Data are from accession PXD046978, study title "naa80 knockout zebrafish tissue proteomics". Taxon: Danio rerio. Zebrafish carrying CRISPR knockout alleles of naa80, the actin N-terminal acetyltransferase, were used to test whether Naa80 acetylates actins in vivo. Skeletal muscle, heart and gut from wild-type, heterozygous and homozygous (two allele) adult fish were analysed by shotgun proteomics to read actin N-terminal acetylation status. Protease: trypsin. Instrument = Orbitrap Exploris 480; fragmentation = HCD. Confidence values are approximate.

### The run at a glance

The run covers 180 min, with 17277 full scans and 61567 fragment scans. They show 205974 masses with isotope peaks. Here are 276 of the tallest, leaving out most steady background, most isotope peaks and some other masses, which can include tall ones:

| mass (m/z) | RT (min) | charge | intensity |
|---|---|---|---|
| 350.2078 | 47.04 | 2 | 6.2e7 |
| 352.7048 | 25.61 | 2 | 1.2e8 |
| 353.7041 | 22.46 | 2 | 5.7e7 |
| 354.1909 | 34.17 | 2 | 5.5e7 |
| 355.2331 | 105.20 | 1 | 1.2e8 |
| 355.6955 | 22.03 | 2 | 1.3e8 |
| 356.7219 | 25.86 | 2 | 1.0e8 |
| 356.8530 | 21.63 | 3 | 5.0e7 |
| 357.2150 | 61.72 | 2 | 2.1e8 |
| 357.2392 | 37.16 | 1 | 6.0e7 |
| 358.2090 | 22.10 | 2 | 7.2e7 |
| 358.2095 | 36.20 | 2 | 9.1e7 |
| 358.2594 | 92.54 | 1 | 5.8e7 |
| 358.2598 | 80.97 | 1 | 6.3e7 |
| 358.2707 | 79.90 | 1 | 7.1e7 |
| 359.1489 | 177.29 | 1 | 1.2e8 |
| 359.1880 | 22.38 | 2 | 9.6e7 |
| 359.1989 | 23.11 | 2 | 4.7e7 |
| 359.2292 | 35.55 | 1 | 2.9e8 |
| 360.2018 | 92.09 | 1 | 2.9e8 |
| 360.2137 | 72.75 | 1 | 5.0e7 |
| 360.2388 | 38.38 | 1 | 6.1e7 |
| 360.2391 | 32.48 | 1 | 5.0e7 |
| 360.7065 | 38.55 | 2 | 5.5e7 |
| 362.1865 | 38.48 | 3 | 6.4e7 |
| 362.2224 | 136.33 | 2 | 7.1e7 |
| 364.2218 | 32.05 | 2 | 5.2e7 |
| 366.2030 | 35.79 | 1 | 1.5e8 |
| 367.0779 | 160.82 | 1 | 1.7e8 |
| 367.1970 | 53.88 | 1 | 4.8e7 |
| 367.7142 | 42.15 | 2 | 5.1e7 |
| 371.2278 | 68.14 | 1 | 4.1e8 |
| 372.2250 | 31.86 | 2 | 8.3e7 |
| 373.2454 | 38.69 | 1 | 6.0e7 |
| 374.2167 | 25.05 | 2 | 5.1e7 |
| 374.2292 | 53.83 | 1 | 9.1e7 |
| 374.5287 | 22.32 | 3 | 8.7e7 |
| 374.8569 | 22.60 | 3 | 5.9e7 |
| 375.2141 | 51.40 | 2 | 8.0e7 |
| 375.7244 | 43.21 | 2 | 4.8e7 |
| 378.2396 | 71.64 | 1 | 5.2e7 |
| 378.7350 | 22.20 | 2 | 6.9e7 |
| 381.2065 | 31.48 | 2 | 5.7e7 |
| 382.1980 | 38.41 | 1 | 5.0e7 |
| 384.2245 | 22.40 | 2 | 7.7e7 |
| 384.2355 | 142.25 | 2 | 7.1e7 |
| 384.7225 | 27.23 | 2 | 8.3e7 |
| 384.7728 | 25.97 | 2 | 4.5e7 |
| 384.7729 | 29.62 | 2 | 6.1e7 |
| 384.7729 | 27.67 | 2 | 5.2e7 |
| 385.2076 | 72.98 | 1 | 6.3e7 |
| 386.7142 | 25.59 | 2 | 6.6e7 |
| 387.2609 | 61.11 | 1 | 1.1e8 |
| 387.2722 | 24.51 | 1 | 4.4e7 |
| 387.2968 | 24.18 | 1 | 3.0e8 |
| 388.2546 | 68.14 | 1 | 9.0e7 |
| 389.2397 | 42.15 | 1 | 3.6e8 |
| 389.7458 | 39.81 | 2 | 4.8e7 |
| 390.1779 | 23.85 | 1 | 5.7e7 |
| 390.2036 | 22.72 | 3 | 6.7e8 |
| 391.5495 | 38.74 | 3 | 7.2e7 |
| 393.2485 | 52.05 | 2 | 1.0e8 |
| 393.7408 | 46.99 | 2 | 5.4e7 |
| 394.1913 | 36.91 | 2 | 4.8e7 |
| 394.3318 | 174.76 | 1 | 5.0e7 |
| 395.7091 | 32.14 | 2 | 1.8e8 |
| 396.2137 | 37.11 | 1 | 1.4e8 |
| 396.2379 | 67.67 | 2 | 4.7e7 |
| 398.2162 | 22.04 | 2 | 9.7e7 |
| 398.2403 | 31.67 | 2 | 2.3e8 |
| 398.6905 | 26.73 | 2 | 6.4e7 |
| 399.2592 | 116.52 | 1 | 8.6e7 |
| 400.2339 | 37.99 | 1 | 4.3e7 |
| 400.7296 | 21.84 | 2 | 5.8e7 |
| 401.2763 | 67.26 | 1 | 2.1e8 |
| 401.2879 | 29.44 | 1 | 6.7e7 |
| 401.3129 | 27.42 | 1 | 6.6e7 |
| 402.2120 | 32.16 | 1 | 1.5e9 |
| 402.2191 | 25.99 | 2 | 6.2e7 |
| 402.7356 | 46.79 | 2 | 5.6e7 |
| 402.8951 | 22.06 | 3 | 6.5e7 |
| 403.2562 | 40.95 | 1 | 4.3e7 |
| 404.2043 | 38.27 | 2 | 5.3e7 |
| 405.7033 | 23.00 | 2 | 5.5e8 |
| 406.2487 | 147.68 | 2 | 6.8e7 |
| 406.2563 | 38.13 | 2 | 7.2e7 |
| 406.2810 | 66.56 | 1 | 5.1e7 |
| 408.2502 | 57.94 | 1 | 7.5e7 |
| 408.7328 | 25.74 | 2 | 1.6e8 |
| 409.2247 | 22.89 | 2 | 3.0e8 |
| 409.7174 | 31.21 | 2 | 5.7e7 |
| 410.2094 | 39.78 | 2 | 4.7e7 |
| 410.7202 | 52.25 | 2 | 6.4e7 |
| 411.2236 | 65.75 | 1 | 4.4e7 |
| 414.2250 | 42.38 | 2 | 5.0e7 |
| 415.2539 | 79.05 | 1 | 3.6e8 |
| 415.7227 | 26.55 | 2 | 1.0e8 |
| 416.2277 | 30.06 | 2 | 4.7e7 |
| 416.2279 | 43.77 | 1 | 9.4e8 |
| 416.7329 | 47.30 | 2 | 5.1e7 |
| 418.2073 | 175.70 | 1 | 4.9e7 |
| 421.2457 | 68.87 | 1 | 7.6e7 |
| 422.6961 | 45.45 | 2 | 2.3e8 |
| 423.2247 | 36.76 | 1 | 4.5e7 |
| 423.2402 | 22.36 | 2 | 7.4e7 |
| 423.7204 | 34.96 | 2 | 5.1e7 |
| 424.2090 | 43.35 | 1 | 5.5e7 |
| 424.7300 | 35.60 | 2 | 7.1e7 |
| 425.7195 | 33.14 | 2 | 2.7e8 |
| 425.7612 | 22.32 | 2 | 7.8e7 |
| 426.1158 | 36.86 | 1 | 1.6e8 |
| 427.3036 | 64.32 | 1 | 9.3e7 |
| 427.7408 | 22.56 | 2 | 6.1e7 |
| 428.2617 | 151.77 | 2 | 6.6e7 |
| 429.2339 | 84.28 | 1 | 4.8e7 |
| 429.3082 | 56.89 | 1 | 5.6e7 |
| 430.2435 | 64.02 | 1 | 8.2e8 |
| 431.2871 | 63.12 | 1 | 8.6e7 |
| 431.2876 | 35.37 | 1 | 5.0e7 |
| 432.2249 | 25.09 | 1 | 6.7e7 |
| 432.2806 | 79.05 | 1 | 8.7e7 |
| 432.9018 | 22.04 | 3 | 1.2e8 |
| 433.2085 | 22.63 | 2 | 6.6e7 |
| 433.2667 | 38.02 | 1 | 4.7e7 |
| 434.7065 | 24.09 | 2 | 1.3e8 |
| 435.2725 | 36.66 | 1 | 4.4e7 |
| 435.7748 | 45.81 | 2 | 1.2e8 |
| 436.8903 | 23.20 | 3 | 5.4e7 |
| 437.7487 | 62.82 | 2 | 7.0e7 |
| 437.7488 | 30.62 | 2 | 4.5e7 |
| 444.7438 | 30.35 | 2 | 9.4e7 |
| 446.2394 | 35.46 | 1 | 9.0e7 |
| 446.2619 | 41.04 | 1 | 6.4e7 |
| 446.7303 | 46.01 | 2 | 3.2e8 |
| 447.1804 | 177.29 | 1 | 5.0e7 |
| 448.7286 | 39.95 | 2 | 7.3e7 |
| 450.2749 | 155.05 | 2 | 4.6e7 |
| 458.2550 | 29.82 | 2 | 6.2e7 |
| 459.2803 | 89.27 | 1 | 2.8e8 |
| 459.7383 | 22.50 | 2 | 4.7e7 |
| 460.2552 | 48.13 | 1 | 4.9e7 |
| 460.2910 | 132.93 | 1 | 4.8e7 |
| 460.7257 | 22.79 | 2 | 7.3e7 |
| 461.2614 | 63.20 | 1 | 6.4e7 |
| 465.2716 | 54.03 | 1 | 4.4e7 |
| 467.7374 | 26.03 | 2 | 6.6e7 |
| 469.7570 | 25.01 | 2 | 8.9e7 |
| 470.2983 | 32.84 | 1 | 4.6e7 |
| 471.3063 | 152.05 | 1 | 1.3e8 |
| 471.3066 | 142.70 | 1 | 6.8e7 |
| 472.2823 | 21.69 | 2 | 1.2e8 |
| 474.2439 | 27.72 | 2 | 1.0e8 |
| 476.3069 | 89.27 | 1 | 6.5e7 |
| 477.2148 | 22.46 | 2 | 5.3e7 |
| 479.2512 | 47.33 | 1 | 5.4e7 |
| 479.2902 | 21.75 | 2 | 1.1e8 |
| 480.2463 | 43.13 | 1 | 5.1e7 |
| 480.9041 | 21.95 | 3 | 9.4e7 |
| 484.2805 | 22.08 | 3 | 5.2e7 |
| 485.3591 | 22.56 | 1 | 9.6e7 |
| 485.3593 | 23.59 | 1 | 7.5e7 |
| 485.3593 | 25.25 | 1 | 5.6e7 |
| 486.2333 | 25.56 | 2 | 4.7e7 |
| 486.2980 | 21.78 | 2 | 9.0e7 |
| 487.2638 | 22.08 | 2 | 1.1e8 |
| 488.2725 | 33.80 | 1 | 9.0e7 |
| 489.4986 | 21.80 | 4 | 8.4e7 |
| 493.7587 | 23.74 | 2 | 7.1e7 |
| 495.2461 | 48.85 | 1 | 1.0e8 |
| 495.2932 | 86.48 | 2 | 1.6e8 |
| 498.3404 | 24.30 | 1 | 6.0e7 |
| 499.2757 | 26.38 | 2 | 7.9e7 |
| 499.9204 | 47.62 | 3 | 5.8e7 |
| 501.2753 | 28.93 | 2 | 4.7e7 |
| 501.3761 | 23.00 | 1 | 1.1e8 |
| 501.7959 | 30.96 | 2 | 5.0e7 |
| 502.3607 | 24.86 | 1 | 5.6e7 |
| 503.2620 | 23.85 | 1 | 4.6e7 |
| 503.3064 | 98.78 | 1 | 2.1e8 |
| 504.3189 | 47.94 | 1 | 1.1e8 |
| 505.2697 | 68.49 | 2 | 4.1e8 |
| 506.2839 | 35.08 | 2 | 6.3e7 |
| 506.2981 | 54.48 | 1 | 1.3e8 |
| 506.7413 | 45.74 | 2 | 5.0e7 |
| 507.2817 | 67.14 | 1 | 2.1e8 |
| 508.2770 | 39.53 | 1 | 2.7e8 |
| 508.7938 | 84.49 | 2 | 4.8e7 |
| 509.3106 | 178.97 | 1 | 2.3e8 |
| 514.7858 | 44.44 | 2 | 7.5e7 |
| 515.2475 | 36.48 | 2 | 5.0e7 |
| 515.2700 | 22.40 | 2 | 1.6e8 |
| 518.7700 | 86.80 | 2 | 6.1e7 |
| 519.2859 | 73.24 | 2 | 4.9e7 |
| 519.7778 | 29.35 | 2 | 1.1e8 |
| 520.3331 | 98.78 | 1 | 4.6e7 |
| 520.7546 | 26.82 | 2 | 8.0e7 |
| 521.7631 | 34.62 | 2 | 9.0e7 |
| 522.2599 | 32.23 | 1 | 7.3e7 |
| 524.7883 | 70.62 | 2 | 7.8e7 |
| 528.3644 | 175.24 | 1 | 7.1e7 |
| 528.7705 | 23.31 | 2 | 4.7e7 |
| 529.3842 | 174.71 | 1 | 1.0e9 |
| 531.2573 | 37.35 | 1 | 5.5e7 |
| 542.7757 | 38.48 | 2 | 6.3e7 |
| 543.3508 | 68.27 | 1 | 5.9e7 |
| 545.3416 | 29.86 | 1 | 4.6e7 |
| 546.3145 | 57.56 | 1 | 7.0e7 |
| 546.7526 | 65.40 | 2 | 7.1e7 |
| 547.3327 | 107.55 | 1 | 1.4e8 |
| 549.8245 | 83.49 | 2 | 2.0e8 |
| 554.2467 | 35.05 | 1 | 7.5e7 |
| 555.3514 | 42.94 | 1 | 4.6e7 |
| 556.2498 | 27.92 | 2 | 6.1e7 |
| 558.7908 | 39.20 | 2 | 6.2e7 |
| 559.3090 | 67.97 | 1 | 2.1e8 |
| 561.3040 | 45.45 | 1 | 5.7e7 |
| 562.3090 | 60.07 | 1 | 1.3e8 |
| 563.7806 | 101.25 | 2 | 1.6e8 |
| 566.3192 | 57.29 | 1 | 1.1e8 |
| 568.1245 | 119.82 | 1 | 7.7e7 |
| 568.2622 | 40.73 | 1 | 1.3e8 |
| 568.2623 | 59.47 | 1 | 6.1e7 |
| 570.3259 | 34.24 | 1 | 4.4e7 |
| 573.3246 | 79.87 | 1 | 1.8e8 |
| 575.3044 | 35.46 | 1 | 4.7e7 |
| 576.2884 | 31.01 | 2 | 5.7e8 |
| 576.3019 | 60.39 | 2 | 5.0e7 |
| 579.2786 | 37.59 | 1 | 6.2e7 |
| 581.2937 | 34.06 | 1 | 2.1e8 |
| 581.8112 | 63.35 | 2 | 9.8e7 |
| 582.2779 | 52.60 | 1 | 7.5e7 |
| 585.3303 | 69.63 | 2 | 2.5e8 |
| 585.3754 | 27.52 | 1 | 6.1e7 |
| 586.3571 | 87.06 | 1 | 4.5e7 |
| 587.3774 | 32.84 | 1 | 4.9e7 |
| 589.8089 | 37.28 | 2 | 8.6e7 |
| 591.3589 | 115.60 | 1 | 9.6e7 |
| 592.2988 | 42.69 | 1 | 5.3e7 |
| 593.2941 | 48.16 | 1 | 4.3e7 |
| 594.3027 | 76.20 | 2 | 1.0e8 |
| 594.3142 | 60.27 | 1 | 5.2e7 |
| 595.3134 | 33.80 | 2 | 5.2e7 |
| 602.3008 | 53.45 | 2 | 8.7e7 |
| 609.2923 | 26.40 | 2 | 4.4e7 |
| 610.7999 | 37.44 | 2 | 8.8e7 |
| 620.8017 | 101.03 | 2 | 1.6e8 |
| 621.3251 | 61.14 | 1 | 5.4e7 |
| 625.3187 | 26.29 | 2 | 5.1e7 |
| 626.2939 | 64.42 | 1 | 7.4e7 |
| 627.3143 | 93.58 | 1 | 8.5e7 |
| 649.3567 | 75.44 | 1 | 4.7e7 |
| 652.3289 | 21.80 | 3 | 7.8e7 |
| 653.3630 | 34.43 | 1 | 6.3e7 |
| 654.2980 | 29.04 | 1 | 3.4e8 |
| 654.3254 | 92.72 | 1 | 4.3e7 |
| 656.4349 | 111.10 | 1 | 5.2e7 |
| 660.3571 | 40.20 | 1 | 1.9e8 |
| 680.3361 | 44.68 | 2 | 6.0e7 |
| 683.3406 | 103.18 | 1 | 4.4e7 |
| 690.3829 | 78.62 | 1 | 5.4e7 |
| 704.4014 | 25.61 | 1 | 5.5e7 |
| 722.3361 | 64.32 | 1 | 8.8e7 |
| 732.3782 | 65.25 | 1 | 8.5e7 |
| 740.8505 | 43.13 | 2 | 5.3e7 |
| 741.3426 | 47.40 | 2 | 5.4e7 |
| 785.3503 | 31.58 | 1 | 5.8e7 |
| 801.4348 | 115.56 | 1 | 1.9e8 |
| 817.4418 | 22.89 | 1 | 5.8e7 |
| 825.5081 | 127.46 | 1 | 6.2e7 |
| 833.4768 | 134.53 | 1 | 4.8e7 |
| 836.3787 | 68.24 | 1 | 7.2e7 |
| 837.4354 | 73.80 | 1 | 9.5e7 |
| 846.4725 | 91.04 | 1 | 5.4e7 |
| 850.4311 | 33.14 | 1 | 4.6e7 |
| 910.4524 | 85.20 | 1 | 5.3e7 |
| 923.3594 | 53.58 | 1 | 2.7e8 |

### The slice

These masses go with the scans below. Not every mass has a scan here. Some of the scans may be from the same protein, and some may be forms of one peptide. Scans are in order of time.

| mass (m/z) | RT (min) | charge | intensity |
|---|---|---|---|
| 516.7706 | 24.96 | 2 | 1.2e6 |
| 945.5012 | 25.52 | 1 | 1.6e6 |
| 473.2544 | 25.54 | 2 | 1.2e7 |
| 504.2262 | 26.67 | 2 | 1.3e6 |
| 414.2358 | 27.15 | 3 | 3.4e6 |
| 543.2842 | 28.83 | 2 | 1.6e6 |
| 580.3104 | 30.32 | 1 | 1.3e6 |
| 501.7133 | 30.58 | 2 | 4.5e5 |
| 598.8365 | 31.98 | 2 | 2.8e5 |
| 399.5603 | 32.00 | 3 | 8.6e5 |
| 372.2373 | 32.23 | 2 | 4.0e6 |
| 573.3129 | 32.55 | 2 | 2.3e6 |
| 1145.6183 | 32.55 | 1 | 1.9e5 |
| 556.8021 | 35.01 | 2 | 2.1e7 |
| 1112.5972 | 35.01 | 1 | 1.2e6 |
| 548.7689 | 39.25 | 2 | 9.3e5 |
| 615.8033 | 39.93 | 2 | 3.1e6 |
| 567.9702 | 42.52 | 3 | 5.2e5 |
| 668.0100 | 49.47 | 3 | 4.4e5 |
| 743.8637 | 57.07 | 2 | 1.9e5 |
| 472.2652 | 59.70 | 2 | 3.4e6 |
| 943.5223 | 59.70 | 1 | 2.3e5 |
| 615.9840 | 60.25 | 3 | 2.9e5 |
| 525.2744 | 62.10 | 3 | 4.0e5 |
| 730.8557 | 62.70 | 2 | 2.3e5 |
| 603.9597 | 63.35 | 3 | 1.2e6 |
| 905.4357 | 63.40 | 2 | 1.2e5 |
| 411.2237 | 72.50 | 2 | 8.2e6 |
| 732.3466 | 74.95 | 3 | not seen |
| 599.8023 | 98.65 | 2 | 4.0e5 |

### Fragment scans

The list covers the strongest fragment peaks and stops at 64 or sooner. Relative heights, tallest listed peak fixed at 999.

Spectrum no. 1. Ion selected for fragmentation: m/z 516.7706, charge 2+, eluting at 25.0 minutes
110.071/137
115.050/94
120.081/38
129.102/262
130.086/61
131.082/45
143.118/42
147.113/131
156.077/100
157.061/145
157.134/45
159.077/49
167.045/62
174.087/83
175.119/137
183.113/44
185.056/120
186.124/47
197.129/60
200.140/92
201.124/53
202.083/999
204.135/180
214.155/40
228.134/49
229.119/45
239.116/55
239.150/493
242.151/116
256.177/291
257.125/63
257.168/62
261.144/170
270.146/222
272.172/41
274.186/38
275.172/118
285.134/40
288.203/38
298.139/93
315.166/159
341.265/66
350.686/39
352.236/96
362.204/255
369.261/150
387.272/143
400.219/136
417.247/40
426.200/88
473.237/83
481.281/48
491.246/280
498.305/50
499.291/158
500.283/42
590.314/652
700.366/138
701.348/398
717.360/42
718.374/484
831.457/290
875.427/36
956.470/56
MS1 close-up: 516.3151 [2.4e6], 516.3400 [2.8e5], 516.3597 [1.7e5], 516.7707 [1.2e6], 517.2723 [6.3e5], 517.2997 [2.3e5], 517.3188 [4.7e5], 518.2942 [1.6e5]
Fragment ions:
ion	m/z
y1	147.113
y2	204.135
y3	275.172
y4	362.204
y5	491.246
y6	590.314
y7	718.374
y8	831.457
b2	202.083
b3	315.166
y1-H2O	129.102
y1-NH3	130.086
y2-H2O	186.124
y5-H2O	473.237
y7-H2O	700.366
y7-NH3	701.348
y7-H2O(2+)	350.686
b2-NH3	185.056
b3-NH3	298.139
b4-NH3	426.200
a2	174.087
internal SA-CO	131.082
internal SA	159.077
internal NI-CO	200.140
internal VE-CO	201.124
internal IQ-CO	214.155
internal NI	228.134
internal VE	229.119
internal IQ	242.151
Leading candidate: SNIQVESAGK (99%)

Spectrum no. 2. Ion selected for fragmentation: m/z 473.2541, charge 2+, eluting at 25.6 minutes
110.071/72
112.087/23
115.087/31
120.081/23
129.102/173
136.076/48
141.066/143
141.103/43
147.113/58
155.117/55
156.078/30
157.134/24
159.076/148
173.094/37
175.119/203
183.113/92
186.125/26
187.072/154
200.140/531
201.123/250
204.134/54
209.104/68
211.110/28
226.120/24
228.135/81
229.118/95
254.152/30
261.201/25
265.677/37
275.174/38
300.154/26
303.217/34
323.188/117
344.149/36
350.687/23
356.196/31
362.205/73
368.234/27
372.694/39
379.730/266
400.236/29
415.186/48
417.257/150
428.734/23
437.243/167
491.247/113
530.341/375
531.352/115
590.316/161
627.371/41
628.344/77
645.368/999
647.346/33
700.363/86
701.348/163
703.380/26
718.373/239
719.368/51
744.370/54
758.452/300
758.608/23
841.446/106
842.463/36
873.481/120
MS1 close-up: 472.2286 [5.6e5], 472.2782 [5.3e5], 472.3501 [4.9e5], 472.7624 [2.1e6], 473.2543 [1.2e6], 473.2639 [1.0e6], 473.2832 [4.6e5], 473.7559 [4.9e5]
Against scan 1, this peptide measures about 87.03 Da lighter. The peaks in common include that scan's y1, y2, y3, y4, y5, y6 and y7. Moved by the same mass: that scan's b3 to 228.135 (b2 here).
Fragment ions:
ion	m/z
y1	147.113
y2	204.134
y3	275.174
y4	362.205
y5	491.247
y6	590.316
y7	718.373
b2	228.135
b3	356.196
y1-H2O	129.102
y2-H2O	186.125
y4-NH3(2+)	173.094
y7-H2O	700.363
y7-NH3	701.348
y7-H2O(2+)	350.687
b2-NH3	211.110
a2	200.140
Leading candidate: NIQVESAGK (99%)

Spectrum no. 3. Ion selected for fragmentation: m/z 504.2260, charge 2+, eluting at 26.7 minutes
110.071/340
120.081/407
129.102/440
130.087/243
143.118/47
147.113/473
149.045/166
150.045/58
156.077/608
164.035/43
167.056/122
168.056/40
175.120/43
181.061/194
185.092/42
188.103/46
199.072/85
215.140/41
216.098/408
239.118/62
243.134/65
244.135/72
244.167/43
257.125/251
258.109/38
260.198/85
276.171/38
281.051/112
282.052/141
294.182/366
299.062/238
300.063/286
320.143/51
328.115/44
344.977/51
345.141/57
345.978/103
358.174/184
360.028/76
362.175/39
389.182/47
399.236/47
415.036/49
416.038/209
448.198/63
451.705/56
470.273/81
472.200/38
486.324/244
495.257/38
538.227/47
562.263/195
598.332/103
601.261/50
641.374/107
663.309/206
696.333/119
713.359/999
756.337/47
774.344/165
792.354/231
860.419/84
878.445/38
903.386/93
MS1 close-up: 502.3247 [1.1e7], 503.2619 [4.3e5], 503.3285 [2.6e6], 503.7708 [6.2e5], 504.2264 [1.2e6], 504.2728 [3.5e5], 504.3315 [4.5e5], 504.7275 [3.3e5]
Fragment ions:
ion	m/z
y1	156.077
y2	257.125
y3	358.174
y5	562.263
y6	663.309
y7	792.354
b2	216.098
b3	345.141
y7-H2O	774.344
y8-NH3	903.386
y8-H2O(2+)	451.705
b2-NH3	199.072
b3-NH3	328.115
a2	188.103
immonium H	110.071
immonium F	120.081
Leading candidate: SQETGFTTH (99%)

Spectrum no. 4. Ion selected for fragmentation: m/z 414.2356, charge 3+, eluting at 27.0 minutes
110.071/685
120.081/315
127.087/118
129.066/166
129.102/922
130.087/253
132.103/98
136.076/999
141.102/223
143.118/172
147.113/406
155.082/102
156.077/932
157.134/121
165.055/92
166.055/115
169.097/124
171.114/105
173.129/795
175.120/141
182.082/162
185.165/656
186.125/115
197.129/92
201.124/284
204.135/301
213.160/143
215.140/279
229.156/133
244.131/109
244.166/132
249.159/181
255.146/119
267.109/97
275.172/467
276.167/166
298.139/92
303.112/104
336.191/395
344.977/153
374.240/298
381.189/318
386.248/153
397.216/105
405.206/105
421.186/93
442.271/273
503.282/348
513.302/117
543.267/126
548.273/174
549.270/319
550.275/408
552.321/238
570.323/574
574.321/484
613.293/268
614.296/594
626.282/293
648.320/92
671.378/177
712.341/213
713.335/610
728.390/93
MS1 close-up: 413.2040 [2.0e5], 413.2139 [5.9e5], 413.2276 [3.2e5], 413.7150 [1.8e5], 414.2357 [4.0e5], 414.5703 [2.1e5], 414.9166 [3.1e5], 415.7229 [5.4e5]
Fragment ions:
ion	m/z
y1	147.113
y2	204.135
y3	275.172
y4	374.240
y5	503.282
y6	574.321
y7	671.378
y7(2+)	336.191
y8	728.390
b4	442.271
b5	513.302
b6	570.323
y1-H2O	129.102
y1-NH3	130.087
y2-H2O	186.125
b6-H2O	552.321
internal PAE	298.139
Leading candidate: KAIEAGPAEVAGK (99%)

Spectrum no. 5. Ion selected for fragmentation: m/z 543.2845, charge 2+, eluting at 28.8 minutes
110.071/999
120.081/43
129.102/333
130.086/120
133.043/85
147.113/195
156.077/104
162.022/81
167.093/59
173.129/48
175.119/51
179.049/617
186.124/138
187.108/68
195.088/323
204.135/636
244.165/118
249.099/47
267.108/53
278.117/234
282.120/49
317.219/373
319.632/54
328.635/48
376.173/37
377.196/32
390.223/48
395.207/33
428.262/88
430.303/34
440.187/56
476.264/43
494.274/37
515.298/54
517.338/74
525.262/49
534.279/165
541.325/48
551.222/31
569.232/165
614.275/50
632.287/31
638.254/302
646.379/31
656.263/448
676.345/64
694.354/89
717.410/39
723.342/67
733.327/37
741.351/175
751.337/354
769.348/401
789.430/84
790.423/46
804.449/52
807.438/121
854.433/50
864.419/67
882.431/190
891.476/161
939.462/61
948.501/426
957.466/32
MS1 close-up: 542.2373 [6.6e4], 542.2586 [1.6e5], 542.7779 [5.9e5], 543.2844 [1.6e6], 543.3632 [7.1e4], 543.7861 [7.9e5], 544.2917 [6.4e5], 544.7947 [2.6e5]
Fragment ions:
ion	m/z
y1	147.113
y2	204.135
y3	317.219
y4	430.303
y5	517.338
y6	646.379
y7	717.410
y8	804.449
y9	891.476
y10	948.501
b2	195.088
b3	282.120
b5	440.187
b6	569.232
b7	656.263
b7(2+)	328.635
b8	769.348
b9	882.431
b10	939.462
y1-H2O	129.102
y1-NH3	130.086
y2-H2O	186.124
y2-NH3	187.108
b6-H2O	551.222
b7-H2O	638.254
b7-H2O(2+)	319.632
b8-H2O	751.337
b8-H2O(2+)	376.173
b9-H2O	864.419
a2	167.093
a8	741.351
a9	854.433
precursor-H2O(2+)	534.279
immonium H	110.071
Leading candidate: HGSSAESILGK (99%)

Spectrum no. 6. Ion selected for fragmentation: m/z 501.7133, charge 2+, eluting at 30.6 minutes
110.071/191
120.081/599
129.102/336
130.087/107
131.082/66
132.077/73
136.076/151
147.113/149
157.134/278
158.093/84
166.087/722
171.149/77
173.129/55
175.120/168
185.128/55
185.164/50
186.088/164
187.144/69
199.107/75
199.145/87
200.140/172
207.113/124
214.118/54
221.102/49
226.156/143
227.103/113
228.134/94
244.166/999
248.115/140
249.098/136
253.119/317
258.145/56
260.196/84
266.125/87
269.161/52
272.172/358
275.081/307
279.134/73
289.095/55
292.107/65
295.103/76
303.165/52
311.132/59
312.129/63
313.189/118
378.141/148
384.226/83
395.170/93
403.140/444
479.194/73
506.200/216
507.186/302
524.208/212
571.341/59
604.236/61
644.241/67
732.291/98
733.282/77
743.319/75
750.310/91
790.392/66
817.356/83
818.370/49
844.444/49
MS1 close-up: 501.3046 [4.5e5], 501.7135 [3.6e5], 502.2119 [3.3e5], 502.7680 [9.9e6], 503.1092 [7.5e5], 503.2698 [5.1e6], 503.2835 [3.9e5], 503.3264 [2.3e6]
Fragment ions:
ion	m/z
y1	166.087
y2	253.119
b2	266.125
b3	395.170
b4	524.208
b5(2+)	311.132
b6	750.310
b2-H2O	248.115
b2-NH3	249.098
b3-NH3	378.141
b4-H2O	506.200
b4-NH3	507.186
b5-NH3	604.236
b6-H2O	732.291
b6-NH3	733.282
immonium H	110.071
immonium F	120.081
Leading candidate: QHEEPESF (99%)

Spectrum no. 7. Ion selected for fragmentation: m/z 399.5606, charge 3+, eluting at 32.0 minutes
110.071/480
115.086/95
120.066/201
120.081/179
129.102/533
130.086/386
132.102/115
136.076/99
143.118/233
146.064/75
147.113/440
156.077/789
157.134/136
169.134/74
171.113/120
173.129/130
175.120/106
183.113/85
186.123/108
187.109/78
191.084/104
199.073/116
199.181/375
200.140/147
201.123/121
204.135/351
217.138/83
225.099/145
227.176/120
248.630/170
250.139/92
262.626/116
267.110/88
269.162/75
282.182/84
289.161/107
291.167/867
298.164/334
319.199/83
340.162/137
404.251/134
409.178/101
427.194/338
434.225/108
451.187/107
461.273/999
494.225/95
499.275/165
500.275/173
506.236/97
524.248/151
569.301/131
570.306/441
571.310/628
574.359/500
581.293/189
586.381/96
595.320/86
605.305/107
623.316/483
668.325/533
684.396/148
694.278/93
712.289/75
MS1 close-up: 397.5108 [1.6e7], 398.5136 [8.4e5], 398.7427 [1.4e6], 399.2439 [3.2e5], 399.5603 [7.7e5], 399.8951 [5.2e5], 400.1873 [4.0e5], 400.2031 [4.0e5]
Fragment ions:
ion	m/z
y1	147.113
y2	204.135
y3	291.167
y4	404.251
y5	461.273
y6	574.359
b3	340.162
b4	427.194
b5	524.248
b5(2+)	262.626
b6	623.316
y1-H2O	129.102
y1-NH3	130.086
y2-H2O	186.123
y2-NH3	187.109
b5-H2O	506.236
b6-H2O	605.305
a6	595.320
internal LG-CO	143.118
internal LG	171.113
internal IS-CO	173.129
internal IS-H2O	183.113
internal IS	201.123
internal HS	225.099
immonium H	110.071
Leading candidate: TTHSPVLGISGK (99%)

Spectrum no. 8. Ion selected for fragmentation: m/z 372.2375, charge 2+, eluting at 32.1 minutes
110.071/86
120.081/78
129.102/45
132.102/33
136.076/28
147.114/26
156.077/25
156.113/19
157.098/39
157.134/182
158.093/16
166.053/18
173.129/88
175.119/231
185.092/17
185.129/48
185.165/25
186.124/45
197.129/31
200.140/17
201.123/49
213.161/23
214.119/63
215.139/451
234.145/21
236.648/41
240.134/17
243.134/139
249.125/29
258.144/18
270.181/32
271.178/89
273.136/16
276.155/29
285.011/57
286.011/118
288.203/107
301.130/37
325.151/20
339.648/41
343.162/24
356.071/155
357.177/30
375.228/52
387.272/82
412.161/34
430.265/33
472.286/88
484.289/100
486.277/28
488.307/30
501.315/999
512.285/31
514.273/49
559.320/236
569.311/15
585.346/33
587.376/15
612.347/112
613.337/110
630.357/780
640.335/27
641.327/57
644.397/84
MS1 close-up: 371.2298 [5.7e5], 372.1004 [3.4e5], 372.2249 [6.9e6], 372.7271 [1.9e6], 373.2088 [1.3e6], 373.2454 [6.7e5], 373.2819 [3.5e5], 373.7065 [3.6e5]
Fragment ions:
ion	m/z
y1	147.114
y2	276.155
y3	375.228
y4	488.307
y5	587.376
y6	644.397
b2	157.098
y2-H2O	258.144
a2	129.102
Leading candidate: VGVIVEK (90%)

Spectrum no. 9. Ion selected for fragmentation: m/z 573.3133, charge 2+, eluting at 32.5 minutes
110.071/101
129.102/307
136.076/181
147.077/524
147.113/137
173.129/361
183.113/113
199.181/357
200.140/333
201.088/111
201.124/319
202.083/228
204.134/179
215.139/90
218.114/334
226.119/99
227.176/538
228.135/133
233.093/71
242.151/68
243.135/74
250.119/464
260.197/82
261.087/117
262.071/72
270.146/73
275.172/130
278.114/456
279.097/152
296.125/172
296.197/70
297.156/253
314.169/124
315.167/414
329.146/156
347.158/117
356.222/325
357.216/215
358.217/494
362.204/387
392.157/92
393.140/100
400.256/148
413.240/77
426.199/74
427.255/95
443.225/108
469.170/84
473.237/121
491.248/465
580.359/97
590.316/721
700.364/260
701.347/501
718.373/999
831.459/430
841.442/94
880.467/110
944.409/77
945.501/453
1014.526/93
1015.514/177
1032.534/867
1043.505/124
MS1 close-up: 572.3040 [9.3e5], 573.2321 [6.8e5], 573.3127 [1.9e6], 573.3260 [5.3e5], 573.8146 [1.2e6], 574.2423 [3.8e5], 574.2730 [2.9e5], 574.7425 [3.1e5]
Against scan 1, this peptide measures about 113.09 Da heavier. Recurring here: scan 1's y1, y2, y3, y4, y5, y6, y7 and y8. Shifted by that mass: scan 1's b2 to 315.167 (b3 here).
Fragment ions:
ion	m/z
y1	147.113
y2	204.134
y3	275.172
y4	362.204
y5	491.248
y6	590.316
y7	718.373
y8	831.459
y9	945.501
y10	1032.534
b2	201.124
b3	315.167
y1-H2O	129.102
y5-H2O	473.237
y7-H2O	700.364
y7-NH3	701.347
y10-H2O	1014.526
y10-NH3	1015.514
b2-H2O	183.113
b3-H2O	297.156
a2	173.129
internal NI-CO	200.140
internal SN	202.083
internal NI	228.135
internal IQ	242.151
internal SNIQ	443.225
Leading candidate: ISNIQVESAGK (99%)

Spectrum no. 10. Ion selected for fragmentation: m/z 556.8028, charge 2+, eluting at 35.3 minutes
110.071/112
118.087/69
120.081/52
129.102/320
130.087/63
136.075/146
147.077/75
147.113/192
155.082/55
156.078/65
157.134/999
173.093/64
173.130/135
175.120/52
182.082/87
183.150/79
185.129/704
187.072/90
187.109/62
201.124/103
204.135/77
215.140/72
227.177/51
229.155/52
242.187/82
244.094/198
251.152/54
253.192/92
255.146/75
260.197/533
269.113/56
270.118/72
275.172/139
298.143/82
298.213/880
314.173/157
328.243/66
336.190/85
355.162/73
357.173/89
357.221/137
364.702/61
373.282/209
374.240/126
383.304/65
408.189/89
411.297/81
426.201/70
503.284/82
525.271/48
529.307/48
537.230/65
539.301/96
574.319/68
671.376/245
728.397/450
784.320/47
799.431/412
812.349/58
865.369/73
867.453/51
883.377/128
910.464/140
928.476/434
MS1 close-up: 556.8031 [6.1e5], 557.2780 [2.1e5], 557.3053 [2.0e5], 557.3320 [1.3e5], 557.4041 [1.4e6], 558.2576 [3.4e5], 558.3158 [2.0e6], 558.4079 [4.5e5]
Relative to scan 4, the neutral mass is about 128.09 Da lighter. The peaks in common include scan 4's y2, y3, y4, y5, y6, y7, y7(2+) and y8. Moved by the same mass: that scan's b4 to 314.173 (b3 here).
Fragment ions:
ion	m/z
y1	147.113
y2	204.135
y3	275.172
y4	374.240
y5	503.284
y6	574.319
y7	671.376
y7(2+)	336.190
y8	728.397
y8(2+)	364.702
y9	799.431
y10	928.476
b2	185.129
b3	314.173
y1-H2O	129.102
y1-NH3	130.087
y2-NH3	187.109
y10-H2O	910.464
a2	157.134
internal GP	155.082
internal PAE	298.143
internal EAGP	355.162
internal PAEVAG	525.271
Leading candidate: AIEAGPAEVAGK (99%)

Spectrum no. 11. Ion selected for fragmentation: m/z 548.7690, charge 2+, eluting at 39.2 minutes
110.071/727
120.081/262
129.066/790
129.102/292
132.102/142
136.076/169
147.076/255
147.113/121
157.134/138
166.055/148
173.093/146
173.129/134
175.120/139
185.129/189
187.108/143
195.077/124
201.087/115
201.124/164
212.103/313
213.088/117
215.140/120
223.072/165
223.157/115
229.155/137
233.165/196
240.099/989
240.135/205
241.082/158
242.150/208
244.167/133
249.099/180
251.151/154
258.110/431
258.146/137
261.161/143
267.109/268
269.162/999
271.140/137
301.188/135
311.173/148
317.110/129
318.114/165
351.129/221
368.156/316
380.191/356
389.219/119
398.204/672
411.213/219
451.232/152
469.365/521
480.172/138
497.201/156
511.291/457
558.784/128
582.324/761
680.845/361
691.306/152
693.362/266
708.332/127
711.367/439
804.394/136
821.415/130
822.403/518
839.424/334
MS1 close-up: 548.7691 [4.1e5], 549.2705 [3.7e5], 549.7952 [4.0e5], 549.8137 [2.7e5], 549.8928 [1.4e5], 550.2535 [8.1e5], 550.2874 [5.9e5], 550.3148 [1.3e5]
Fragment ions:
ion	m/z
y1	132.102
y2	269.162
y3	398.204
y4	511.291
y5	582.324
y6	711.367
y7	839.424
b2	258.110
y2-H2O	251.151
y3-H2O	380.191
y6-H2O	693.362
y7-H2O	821.415
y7-NH3	822.403
y7-H2O(2+)	411.213
b2-H2O	240.099
b2-NH3	241.082
b3-H2O	368.156
b4-H2O	497.201
internal AI-CO	157.134
internal EA-CO	173.093
internal AI	185.129
internal EA	201.087
internal EH-H2O	249.099
internal EH	267.109
internal AIEH	451.232
immonium H	110.071
Leading candidate: EQQEAIEHI (99%)

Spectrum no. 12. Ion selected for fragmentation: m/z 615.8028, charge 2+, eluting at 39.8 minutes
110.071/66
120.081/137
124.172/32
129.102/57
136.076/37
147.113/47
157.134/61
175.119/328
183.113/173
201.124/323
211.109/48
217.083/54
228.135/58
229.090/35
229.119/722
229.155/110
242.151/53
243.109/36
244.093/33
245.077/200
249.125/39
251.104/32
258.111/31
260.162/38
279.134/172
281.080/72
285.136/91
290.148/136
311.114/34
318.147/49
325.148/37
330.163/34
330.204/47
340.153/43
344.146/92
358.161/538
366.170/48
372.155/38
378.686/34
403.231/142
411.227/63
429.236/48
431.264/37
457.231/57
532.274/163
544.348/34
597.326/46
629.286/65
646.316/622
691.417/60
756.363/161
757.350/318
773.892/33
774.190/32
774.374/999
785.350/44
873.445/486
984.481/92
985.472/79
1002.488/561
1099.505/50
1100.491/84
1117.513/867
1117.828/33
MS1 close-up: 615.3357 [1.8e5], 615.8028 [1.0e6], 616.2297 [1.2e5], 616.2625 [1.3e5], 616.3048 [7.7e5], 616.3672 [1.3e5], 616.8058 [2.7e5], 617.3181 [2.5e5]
Fragment ions:
ion	m/z
y1	175.119
y2	290.148
y3	403.231
y4	532.274
y5	646.316
y6	774.374
y7	873.445
y8	1002.488
y9	1117.513
b2	229.119
b3	358.161
b4	457.231
y5-NH3	629.286
y6-H2O	756.363
y6-NH3	757.350
y6-H2O(2+)	378.686
y8-H2O	984.481
y9-H2O	1099.505
y9-NH3	1100.491
b2-H2O	211.109
b3-H2O	340.153
a2	201.124
a3	330.163
a4	429.236
internal DE-CO	217.083
internal VQ	228.135
internal QN	243.109
internal NE	244.093
internal DE	245.077
internal DEV	344.146
internal QNE	372.155
Leading candidate: IDEVQNEIDR (99%)

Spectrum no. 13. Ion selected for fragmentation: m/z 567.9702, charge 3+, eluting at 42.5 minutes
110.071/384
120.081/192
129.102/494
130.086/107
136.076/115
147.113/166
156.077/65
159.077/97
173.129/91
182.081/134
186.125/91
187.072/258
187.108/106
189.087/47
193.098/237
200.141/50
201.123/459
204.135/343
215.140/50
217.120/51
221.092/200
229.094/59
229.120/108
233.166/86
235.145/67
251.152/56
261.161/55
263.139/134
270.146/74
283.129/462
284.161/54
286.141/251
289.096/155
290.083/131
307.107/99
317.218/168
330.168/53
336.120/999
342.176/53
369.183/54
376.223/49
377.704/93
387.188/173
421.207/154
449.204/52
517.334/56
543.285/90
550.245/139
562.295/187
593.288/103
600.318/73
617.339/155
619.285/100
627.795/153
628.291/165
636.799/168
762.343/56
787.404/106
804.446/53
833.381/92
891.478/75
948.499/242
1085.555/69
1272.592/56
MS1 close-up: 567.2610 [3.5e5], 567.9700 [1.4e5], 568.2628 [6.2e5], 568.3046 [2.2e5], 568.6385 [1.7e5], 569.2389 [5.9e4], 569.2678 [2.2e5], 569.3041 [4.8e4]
Compared with scan 5, this peptide measures about 616.33 Da heavier. Shared peaks include scan 5's y1, y2, y3, y5, y8, y9 and y10. Moved by the same mass, divided by the ion's charge: that scan's b7 to 1272.592 (b12 here), b7(2+) to 636.799 (b12(2+) here).
Fragment ions:
ion	m/z
y1	147.113
y2	204.135
y3	317.218
y5	517.334
y8	804.446
y9	891.478
y10	948.499
y11	1085.555
y11(2+)	543.285
y15(2+)	787.404
b5	617.339
b6(2+)	377.704
b11(2+)	593.288
b12	1272.592
b12(2+)	636.799
y1-H2O	129.102
y1-NH3	130.086
y2-H2O	186.125
y2-NH3	187.108
b5-NH3	600.318
b12-H2O(2+)	627.795
b12-NH3(2+)	628.291
precursor-NH3(3+)	562.295
internal ESI	330.168
internal NNI	342.176
immonium H	110.071
immonium F	120.081
Leading candidate: KNNIFHGSSAESILGK (99%)

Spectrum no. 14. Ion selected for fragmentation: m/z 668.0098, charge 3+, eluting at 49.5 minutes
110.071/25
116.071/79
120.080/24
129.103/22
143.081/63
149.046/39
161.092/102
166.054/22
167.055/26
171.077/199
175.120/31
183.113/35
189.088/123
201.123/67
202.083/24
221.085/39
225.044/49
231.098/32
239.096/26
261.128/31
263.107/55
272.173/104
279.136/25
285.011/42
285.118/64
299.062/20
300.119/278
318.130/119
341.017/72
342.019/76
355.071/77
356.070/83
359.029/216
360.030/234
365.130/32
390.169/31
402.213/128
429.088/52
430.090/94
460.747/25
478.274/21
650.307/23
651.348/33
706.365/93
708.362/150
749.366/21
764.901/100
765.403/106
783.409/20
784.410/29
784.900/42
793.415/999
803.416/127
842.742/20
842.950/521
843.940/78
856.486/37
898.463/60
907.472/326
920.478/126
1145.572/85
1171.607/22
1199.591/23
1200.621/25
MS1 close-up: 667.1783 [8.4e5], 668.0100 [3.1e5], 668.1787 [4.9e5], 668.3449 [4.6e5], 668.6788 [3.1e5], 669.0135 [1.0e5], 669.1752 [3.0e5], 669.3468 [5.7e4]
Fragment ions:
ion	m/z
y1	175.120
y4	478.274
y7	706.365
y8	803.416
y8(2+)	402.213
y12	1145.572
y14(2+)	708.362
y15(2+)	764.901
y16(2+)	793.415
y17(2+)	842.950
y18(2+)	907.472
b2	189.088
b3	318.130
y16-H2O(2+)	784.410
y16-NH3(2+)	784.900
y18-H2O(2+)	898.463
b2-H2O	171.077
b3-H2O	300.119
a2	161.092
internal TE	231.098
immonium F	120.080
y15(2+)+i	765.403
Leading candidate: STEVGLNRPTGSPGGNVGFR (99%)

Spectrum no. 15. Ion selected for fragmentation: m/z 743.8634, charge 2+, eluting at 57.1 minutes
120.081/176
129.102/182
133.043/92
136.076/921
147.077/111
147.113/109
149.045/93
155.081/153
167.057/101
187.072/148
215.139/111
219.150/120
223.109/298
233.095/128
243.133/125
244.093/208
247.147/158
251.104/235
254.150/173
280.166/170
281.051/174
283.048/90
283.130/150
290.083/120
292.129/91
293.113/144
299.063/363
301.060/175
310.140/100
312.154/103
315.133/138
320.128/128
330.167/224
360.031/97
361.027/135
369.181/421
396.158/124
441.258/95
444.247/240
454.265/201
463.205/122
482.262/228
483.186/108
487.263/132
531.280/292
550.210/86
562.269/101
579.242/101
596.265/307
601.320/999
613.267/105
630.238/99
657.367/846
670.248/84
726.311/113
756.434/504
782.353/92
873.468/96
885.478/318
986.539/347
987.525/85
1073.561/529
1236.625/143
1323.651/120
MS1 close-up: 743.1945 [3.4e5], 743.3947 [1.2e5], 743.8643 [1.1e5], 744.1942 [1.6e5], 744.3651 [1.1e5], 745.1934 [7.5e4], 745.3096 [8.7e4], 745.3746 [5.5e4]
Fragment ions:
ion	m/z
y4	487.263
y6	657.367
y7	756.434
y8	885.478
y9	986.539
y10	1073.561
y11	1236.625
y12	1323.651
b2	251.104
b2-H2O	233.095
b3-H2O	396.158
b4-H2O	483.186
a2	223.109
internal TEV-H2O	312.154
internal TEV	330.167
internal GLNR	441.258
immonium Y	136.076
Leading candidate: YSYSTEVGLNRPT (99%)

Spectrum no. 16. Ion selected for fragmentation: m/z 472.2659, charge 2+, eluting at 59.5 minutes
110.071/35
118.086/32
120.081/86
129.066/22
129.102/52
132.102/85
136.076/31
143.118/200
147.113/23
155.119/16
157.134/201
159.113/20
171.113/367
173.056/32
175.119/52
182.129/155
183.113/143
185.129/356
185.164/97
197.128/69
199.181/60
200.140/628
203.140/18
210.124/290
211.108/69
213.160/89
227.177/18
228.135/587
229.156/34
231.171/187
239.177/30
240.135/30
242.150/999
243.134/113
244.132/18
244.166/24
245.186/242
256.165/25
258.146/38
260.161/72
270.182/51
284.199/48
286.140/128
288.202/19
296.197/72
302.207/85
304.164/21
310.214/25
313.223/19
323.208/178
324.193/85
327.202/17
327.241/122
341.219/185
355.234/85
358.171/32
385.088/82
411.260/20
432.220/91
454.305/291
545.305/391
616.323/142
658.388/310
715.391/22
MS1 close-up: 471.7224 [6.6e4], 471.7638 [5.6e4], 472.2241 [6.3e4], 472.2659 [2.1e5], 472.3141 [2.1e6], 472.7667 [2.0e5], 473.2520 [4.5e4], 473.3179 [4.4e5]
Fragment ions:
ion	m/z
y1	175.119
y2	304.164
y3	432.220
y4	545.305
y5	658.388
b2	173.056
b3	286.140
a3	258.146
Leading candidate: DGLILQER (85%)

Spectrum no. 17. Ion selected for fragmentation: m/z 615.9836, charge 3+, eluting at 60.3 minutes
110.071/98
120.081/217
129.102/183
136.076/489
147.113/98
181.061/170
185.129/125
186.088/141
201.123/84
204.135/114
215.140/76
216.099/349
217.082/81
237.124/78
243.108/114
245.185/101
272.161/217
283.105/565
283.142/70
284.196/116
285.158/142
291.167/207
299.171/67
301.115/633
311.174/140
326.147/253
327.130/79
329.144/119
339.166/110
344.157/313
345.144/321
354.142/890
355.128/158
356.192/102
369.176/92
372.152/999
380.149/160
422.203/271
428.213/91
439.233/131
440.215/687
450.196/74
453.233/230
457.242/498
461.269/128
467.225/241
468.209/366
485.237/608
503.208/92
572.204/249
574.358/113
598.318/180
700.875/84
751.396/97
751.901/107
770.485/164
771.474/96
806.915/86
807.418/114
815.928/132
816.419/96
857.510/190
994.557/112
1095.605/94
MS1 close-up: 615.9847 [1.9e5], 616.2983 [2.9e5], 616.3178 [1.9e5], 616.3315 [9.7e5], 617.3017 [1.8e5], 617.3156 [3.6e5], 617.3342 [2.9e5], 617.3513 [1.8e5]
Relative to scan 7, this peptide measures about 649.27 Da heavier. Recurring here: scan 7's y1, y2, y3, y5 and y6.
Fragment ions:
ion	m/z
y1	147.113
y2	204.135
y3	291.167
y5	461.269
y6	574.358
y8	770.485
y9	857.510
y10	994.557
y11	1095.605
y14(2+)	700.875
y15(2+)	751.396
y16(2+)	815.928
b2	216.099
b3	345.144
b5	503.208
y1-H2O	129.102
y16-H2O(2+)	806.915
y16-NH3(2+)	807.418
b3-H2O	327.130
internal LGI	284.196
internal THS	326.147
immonium H	110.071
immonium F	120.081
y15(2+)+i	751.901
Leading candidate: SQETGFTTHSPVLGISGK (99%)

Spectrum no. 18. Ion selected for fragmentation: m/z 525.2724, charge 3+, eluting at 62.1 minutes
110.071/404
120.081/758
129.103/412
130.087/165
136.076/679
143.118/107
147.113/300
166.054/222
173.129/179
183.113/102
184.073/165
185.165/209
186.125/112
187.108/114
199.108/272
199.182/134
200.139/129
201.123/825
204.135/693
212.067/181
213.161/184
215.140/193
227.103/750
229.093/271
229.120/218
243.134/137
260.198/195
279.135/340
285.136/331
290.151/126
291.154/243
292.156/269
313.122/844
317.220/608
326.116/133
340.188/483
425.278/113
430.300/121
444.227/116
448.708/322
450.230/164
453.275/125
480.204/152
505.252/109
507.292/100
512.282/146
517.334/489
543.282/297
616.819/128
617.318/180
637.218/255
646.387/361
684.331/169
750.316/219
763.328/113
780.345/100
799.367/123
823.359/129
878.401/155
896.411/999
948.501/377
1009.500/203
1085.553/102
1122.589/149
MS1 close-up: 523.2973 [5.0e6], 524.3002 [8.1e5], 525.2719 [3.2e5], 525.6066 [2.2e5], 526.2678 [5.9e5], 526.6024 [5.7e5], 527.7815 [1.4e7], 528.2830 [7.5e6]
Compared with scan 13, the neutral mass is about 128.09 Da lighter. Shared peaks include that scan's y1, y2, y3, y5, y10, y11 and y11(2+).
Fragment ions:
ion	m/z
y1	147.113
y2	204.135
y3	317.220
y4	430.300
y5	517.334
y6	646.387
y10	948.501
y11	1085.553
y11(2+)	543.282
y12(2+)	616.819
b2	229.093
y1-H2O	129.103
y1-NH3	130.087
y2-H2O	186.125
y2-NH3	187.108
b2-NH3	212.067
immonium H	110.071
immonium F	120.081
y12(2+)+i	617.318
Leading candidate: NNIFHGSSAESILGK (99%)

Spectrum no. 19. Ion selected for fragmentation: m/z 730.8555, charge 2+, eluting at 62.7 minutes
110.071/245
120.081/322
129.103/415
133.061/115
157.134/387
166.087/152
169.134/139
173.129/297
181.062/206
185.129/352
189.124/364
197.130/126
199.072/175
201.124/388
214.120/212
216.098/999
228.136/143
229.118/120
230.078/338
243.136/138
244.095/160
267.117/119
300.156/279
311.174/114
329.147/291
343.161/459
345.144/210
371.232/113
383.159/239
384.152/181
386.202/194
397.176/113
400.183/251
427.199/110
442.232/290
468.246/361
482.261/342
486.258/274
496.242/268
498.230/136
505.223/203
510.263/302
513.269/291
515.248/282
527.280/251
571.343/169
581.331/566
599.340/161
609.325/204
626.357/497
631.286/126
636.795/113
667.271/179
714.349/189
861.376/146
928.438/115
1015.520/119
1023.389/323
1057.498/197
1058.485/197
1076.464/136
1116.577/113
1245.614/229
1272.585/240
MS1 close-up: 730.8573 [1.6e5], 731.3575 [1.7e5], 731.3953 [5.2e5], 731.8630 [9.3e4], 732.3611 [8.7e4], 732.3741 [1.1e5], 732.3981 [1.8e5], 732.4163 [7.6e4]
Compared with scan 17, the neutral mass is about 385.23 Da lighter. Shared peaks include that scan's b2 and b3. Shifted by that mass: scan 17's y6 to 189.124 (y2 here).
Fragment ions:
ion	m/z
y2	189.124
y10	1015.520
y11	1116.577
y12	1245.614
b2	216.098
b3	345.144
b10	1076.464
b12	1272.585
b12(2+)	636.795
b2-NH3	199.072
immonium H	110.071
immonium F	120.081
Leading candidate: SQETGFTTHSPVLG (85%)

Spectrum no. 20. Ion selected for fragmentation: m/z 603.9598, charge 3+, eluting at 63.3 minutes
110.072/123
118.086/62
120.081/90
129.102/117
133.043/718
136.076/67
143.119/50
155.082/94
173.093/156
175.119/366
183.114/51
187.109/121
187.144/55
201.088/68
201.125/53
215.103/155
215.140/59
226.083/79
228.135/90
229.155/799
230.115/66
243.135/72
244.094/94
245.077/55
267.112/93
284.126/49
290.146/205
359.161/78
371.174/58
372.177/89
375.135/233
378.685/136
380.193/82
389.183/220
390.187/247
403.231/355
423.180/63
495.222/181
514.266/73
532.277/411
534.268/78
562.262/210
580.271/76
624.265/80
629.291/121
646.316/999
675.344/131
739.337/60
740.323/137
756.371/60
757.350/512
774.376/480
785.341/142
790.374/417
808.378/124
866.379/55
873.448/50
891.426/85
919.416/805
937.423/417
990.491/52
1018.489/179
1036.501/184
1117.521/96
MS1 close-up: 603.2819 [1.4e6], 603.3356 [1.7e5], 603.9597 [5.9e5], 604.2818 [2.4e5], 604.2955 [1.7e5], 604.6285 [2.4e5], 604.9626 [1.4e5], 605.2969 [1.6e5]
Relative to scan 12, this peptide measures about 579.27 Da heavier. Shared peaks include scan 12's y1, y2, y3, y4, y5, y6, y7 and y9. Shifted by that mass: scan 12's b2 to 808.378 (b7 here), b3 to 937.423 (b8 here), b4 to 1036.501 (b9 here).
Fragment ions:
ion	m/z
y1	175.119
y2	290.146
y3	403.231
y4	532.277
y5	646.316
y6	774.376
y7	873.448
y9	1117.521
b2	201.088
b5	580.271
b7	808.378
b8	937.423
b9	1036.501
y4-H2O	514.266
y5-NH3	629.291
y6-H2O	756.371
y6-NH3	757.350
y6-H2O(2+)	378.685
b5-H2O	562.262
b6-H2O	675.344
b7-H2O	790.374
b8-H2O	919.416
b9-H2O	1018.489
a2	173.093
internal IE-CO	215.140
internal NE-H2O	226.083
internal VQ	228.135
internal IE	243.135
internal NE	244.094
internal DE	245.077
internal IEH	380.193
internal EHID	495.222
immonium H	110.072
Leading candidate: EAIEHIDEVQNEIDR (99%)

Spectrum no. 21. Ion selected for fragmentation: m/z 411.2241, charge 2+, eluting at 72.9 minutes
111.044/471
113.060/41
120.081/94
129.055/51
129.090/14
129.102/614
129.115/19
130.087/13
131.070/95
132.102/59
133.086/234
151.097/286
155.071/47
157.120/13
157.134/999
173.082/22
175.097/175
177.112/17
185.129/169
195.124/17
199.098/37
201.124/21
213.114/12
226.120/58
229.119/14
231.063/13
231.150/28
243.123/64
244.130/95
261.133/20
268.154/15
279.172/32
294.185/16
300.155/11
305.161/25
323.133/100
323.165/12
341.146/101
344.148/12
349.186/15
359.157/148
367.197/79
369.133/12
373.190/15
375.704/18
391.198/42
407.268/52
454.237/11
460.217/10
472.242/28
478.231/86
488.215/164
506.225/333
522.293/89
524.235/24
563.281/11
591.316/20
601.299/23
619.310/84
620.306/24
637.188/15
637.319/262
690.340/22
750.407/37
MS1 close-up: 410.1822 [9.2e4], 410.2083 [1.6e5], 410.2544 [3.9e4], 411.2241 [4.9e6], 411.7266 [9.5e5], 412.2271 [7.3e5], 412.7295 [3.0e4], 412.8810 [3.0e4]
Fragment ions:
ion	m/z
y1	132.102
y2	279.172
y3	407.268
y4	522.293
y5	637.319
y6	750.407
y6(2+)	375.704
b2	185.129
b3	300.155
b6	690.340
y5-H2O	619.310
y6-NH3(2+)	367.197
a2	157.134
internal LDD	344.148
internal DDK	359.157
internal DKF	391.198
internal LDDK	472.242
internal DDKF	506.225
immonium F	120.081
Leading candidate: ALDDKFL (99%)

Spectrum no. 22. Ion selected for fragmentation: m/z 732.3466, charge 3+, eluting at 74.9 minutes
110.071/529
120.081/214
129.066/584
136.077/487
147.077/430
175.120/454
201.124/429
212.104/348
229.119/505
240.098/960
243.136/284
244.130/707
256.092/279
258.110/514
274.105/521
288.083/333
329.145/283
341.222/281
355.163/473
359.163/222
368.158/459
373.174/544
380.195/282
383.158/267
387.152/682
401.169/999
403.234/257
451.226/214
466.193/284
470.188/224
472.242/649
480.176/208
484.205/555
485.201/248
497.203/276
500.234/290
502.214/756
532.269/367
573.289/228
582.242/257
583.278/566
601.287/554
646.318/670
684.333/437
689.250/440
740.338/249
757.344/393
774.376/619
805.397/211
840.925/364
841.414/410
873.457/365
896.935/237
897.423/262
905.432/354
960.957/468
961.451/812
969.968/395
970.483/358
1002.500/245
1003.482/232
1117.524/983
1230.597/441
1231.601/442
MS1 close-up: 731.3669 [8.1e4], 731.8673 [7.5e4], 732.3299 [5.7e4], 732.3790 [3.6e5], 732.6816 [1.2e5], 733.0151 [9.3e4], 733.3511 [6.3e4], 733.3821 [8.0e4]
Relative to scan 20, the neutral mass is about 385.16 Da heavier. The peaks in common include scan 20's y1, y3, y4, y5, y6, y7 and y9.
Fragment ions:
ion	m/z
y1	175.120
y3	403.234
y4	532.269
y5	646.318
y6	774.376
y7	873.457
y8	1002.500
y9	1117.524
y10	1230.597
y11(2+)	684.333
y13(2+)	805.397
y14(2+)	840.925
y15(2+)	905.432
b2	258.110
y6-NH3	757.344
y12-NH3(2+)	740.338
y15-NH3(2+)	896.935
y16-NH3(2+)	960.957
b2-H2O	240.098
b3-H2O	368.158
b4-H2O	497.203
internal QEA	329.145
internal IEH	380.195
immonium H	110.071
y16-NH3(2+)+i	961.451
y10+i	1231.601
Leading candidate: EQQEAIEHIDEVQNEIDR (99%)

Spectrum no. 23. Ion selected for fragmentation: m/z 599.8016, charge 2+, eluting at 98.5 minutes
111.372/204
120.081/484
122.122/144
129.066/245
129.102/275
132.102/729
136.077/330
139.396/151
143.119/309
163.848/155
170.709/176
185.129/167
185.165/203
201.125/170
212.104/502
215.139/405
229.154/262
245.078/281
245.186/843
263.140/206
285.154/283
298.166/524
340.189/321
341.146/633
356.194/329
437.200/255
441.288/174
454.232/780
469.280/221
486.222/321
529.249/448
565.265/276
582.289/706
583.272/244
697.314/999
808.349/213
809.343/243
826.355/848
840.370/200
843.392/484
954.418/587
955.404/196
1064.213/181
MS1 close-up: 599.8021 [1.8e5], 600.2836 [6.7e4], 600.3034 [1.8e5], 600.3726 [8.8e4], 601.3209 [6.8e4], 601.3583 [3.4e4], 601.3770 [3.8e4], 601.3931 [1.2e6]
Fragment ions:
ion	m/z
y1	132.102
y2	245.186
b2	212.104
b3	341.146
b4	454.232
b5	582.289
b6	697.314
b7	826.355
b8	954.418
b4-NH3	437.200
b5-NH3	565.265
b7-H2O	808.349
internal DE	245.078
internal PEI	340.189
internal EIQD	486.222
internal PEIQD	583.272
Leading candidate: NPEIQDEQLL (99%)

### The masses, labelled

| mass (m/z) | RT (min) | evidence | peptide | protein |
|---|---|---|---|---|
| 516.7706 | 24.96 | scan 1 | SNIQVESAGK | mttp |
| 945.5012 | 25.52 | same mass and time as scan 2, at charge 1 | NIQVESAGK | mttp |
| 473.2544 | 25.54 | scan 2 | NIQVESAGK | mttp |
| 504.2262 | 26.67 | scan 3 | SQETGFTTH | mttp |
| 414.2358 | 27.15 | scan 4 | KAIEAGPAEVAGK | mttp |
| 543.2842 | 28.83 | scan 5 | HGSSAESILGK | mttp |
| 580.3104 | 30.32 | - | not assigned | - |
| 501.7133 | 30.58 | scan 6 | QHEEPESF | setb |
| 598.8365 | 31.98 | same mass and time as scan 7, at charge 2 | TTHSPVLGISGK | mttp |
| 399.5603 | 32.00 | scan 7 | TTHSPVLGISGK | mttp |
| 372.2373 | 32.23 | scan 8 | VGVIVEK | mttp |
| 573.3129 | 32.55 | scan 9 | ISNIQVESAGK | mttp |
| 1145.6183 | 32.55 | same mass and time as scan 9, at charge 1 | ISNIQVESAGK | mttp |
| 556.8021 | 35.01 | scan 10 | AIEAGPAEVAGK | mttp |
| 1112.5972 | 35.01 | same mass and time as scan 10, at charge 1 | AIEAGPAEVAGK | mttp |
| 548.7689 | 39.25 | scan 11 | EQQEAIEHI | setb |
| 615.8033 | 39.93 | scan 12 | IDEVQNEIDR | setb |
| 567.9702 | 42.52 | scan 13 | KNNIFHGSSAESILGK | mttp |
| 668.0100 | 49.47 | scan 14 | STEVGLNRPTGSPGGNVGFR | mttp |
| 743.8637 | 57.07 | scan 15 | YSYSTEVGLNRPT | mttp |
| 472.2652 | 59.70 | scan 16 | DGLILQER | mttp |
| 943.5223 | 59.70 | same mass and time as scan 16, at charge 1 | DGLILQER | mttp |
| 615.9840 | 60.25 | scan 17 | SQETGFTTHSPVLGISGK | mttp |
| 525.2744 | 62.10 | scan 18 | NNIFHGSSAESILGK | mttp |
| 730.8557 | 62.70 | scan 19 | SQETGFTTHSPVLG | mttp |
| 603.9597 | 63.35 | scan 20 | EAIEHIDEVQNEIDR | setb |
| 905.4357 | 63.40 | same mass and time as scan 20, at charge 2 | EAIEHIDEVQNEIDR | setb |
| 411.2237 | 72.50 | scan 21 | ALDDKFL | mttp |
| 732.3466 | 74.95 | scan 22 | EQQEAIEHIDEVQNEIDR | setb |
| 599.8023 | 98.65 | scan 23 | NPEIQDEQLL | mttp |

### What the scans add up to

- Scans 1, 2, 3, 4, 5, 7, 8, 9, 10, 13, 14, 15, 16, 17, 18, 19, 21 and 23: 18 peptides of Microsomal triglyceride transfer protein large subunit (mttp, A0A0R4IVV0). These scans cover residues 34-56, 69-78, 82-92, 96-111, 194-211, 257-269, 277-283, 285-291 and 383-390 of its 884 residues.
- Scans 6, 11, 12, 20 and 22: 5 peptides of Myeloid leukemia-associated SET translocation protein (setb, Q6TGU0). These scans cover residues 27-44 and 182-189 of its 275 residues.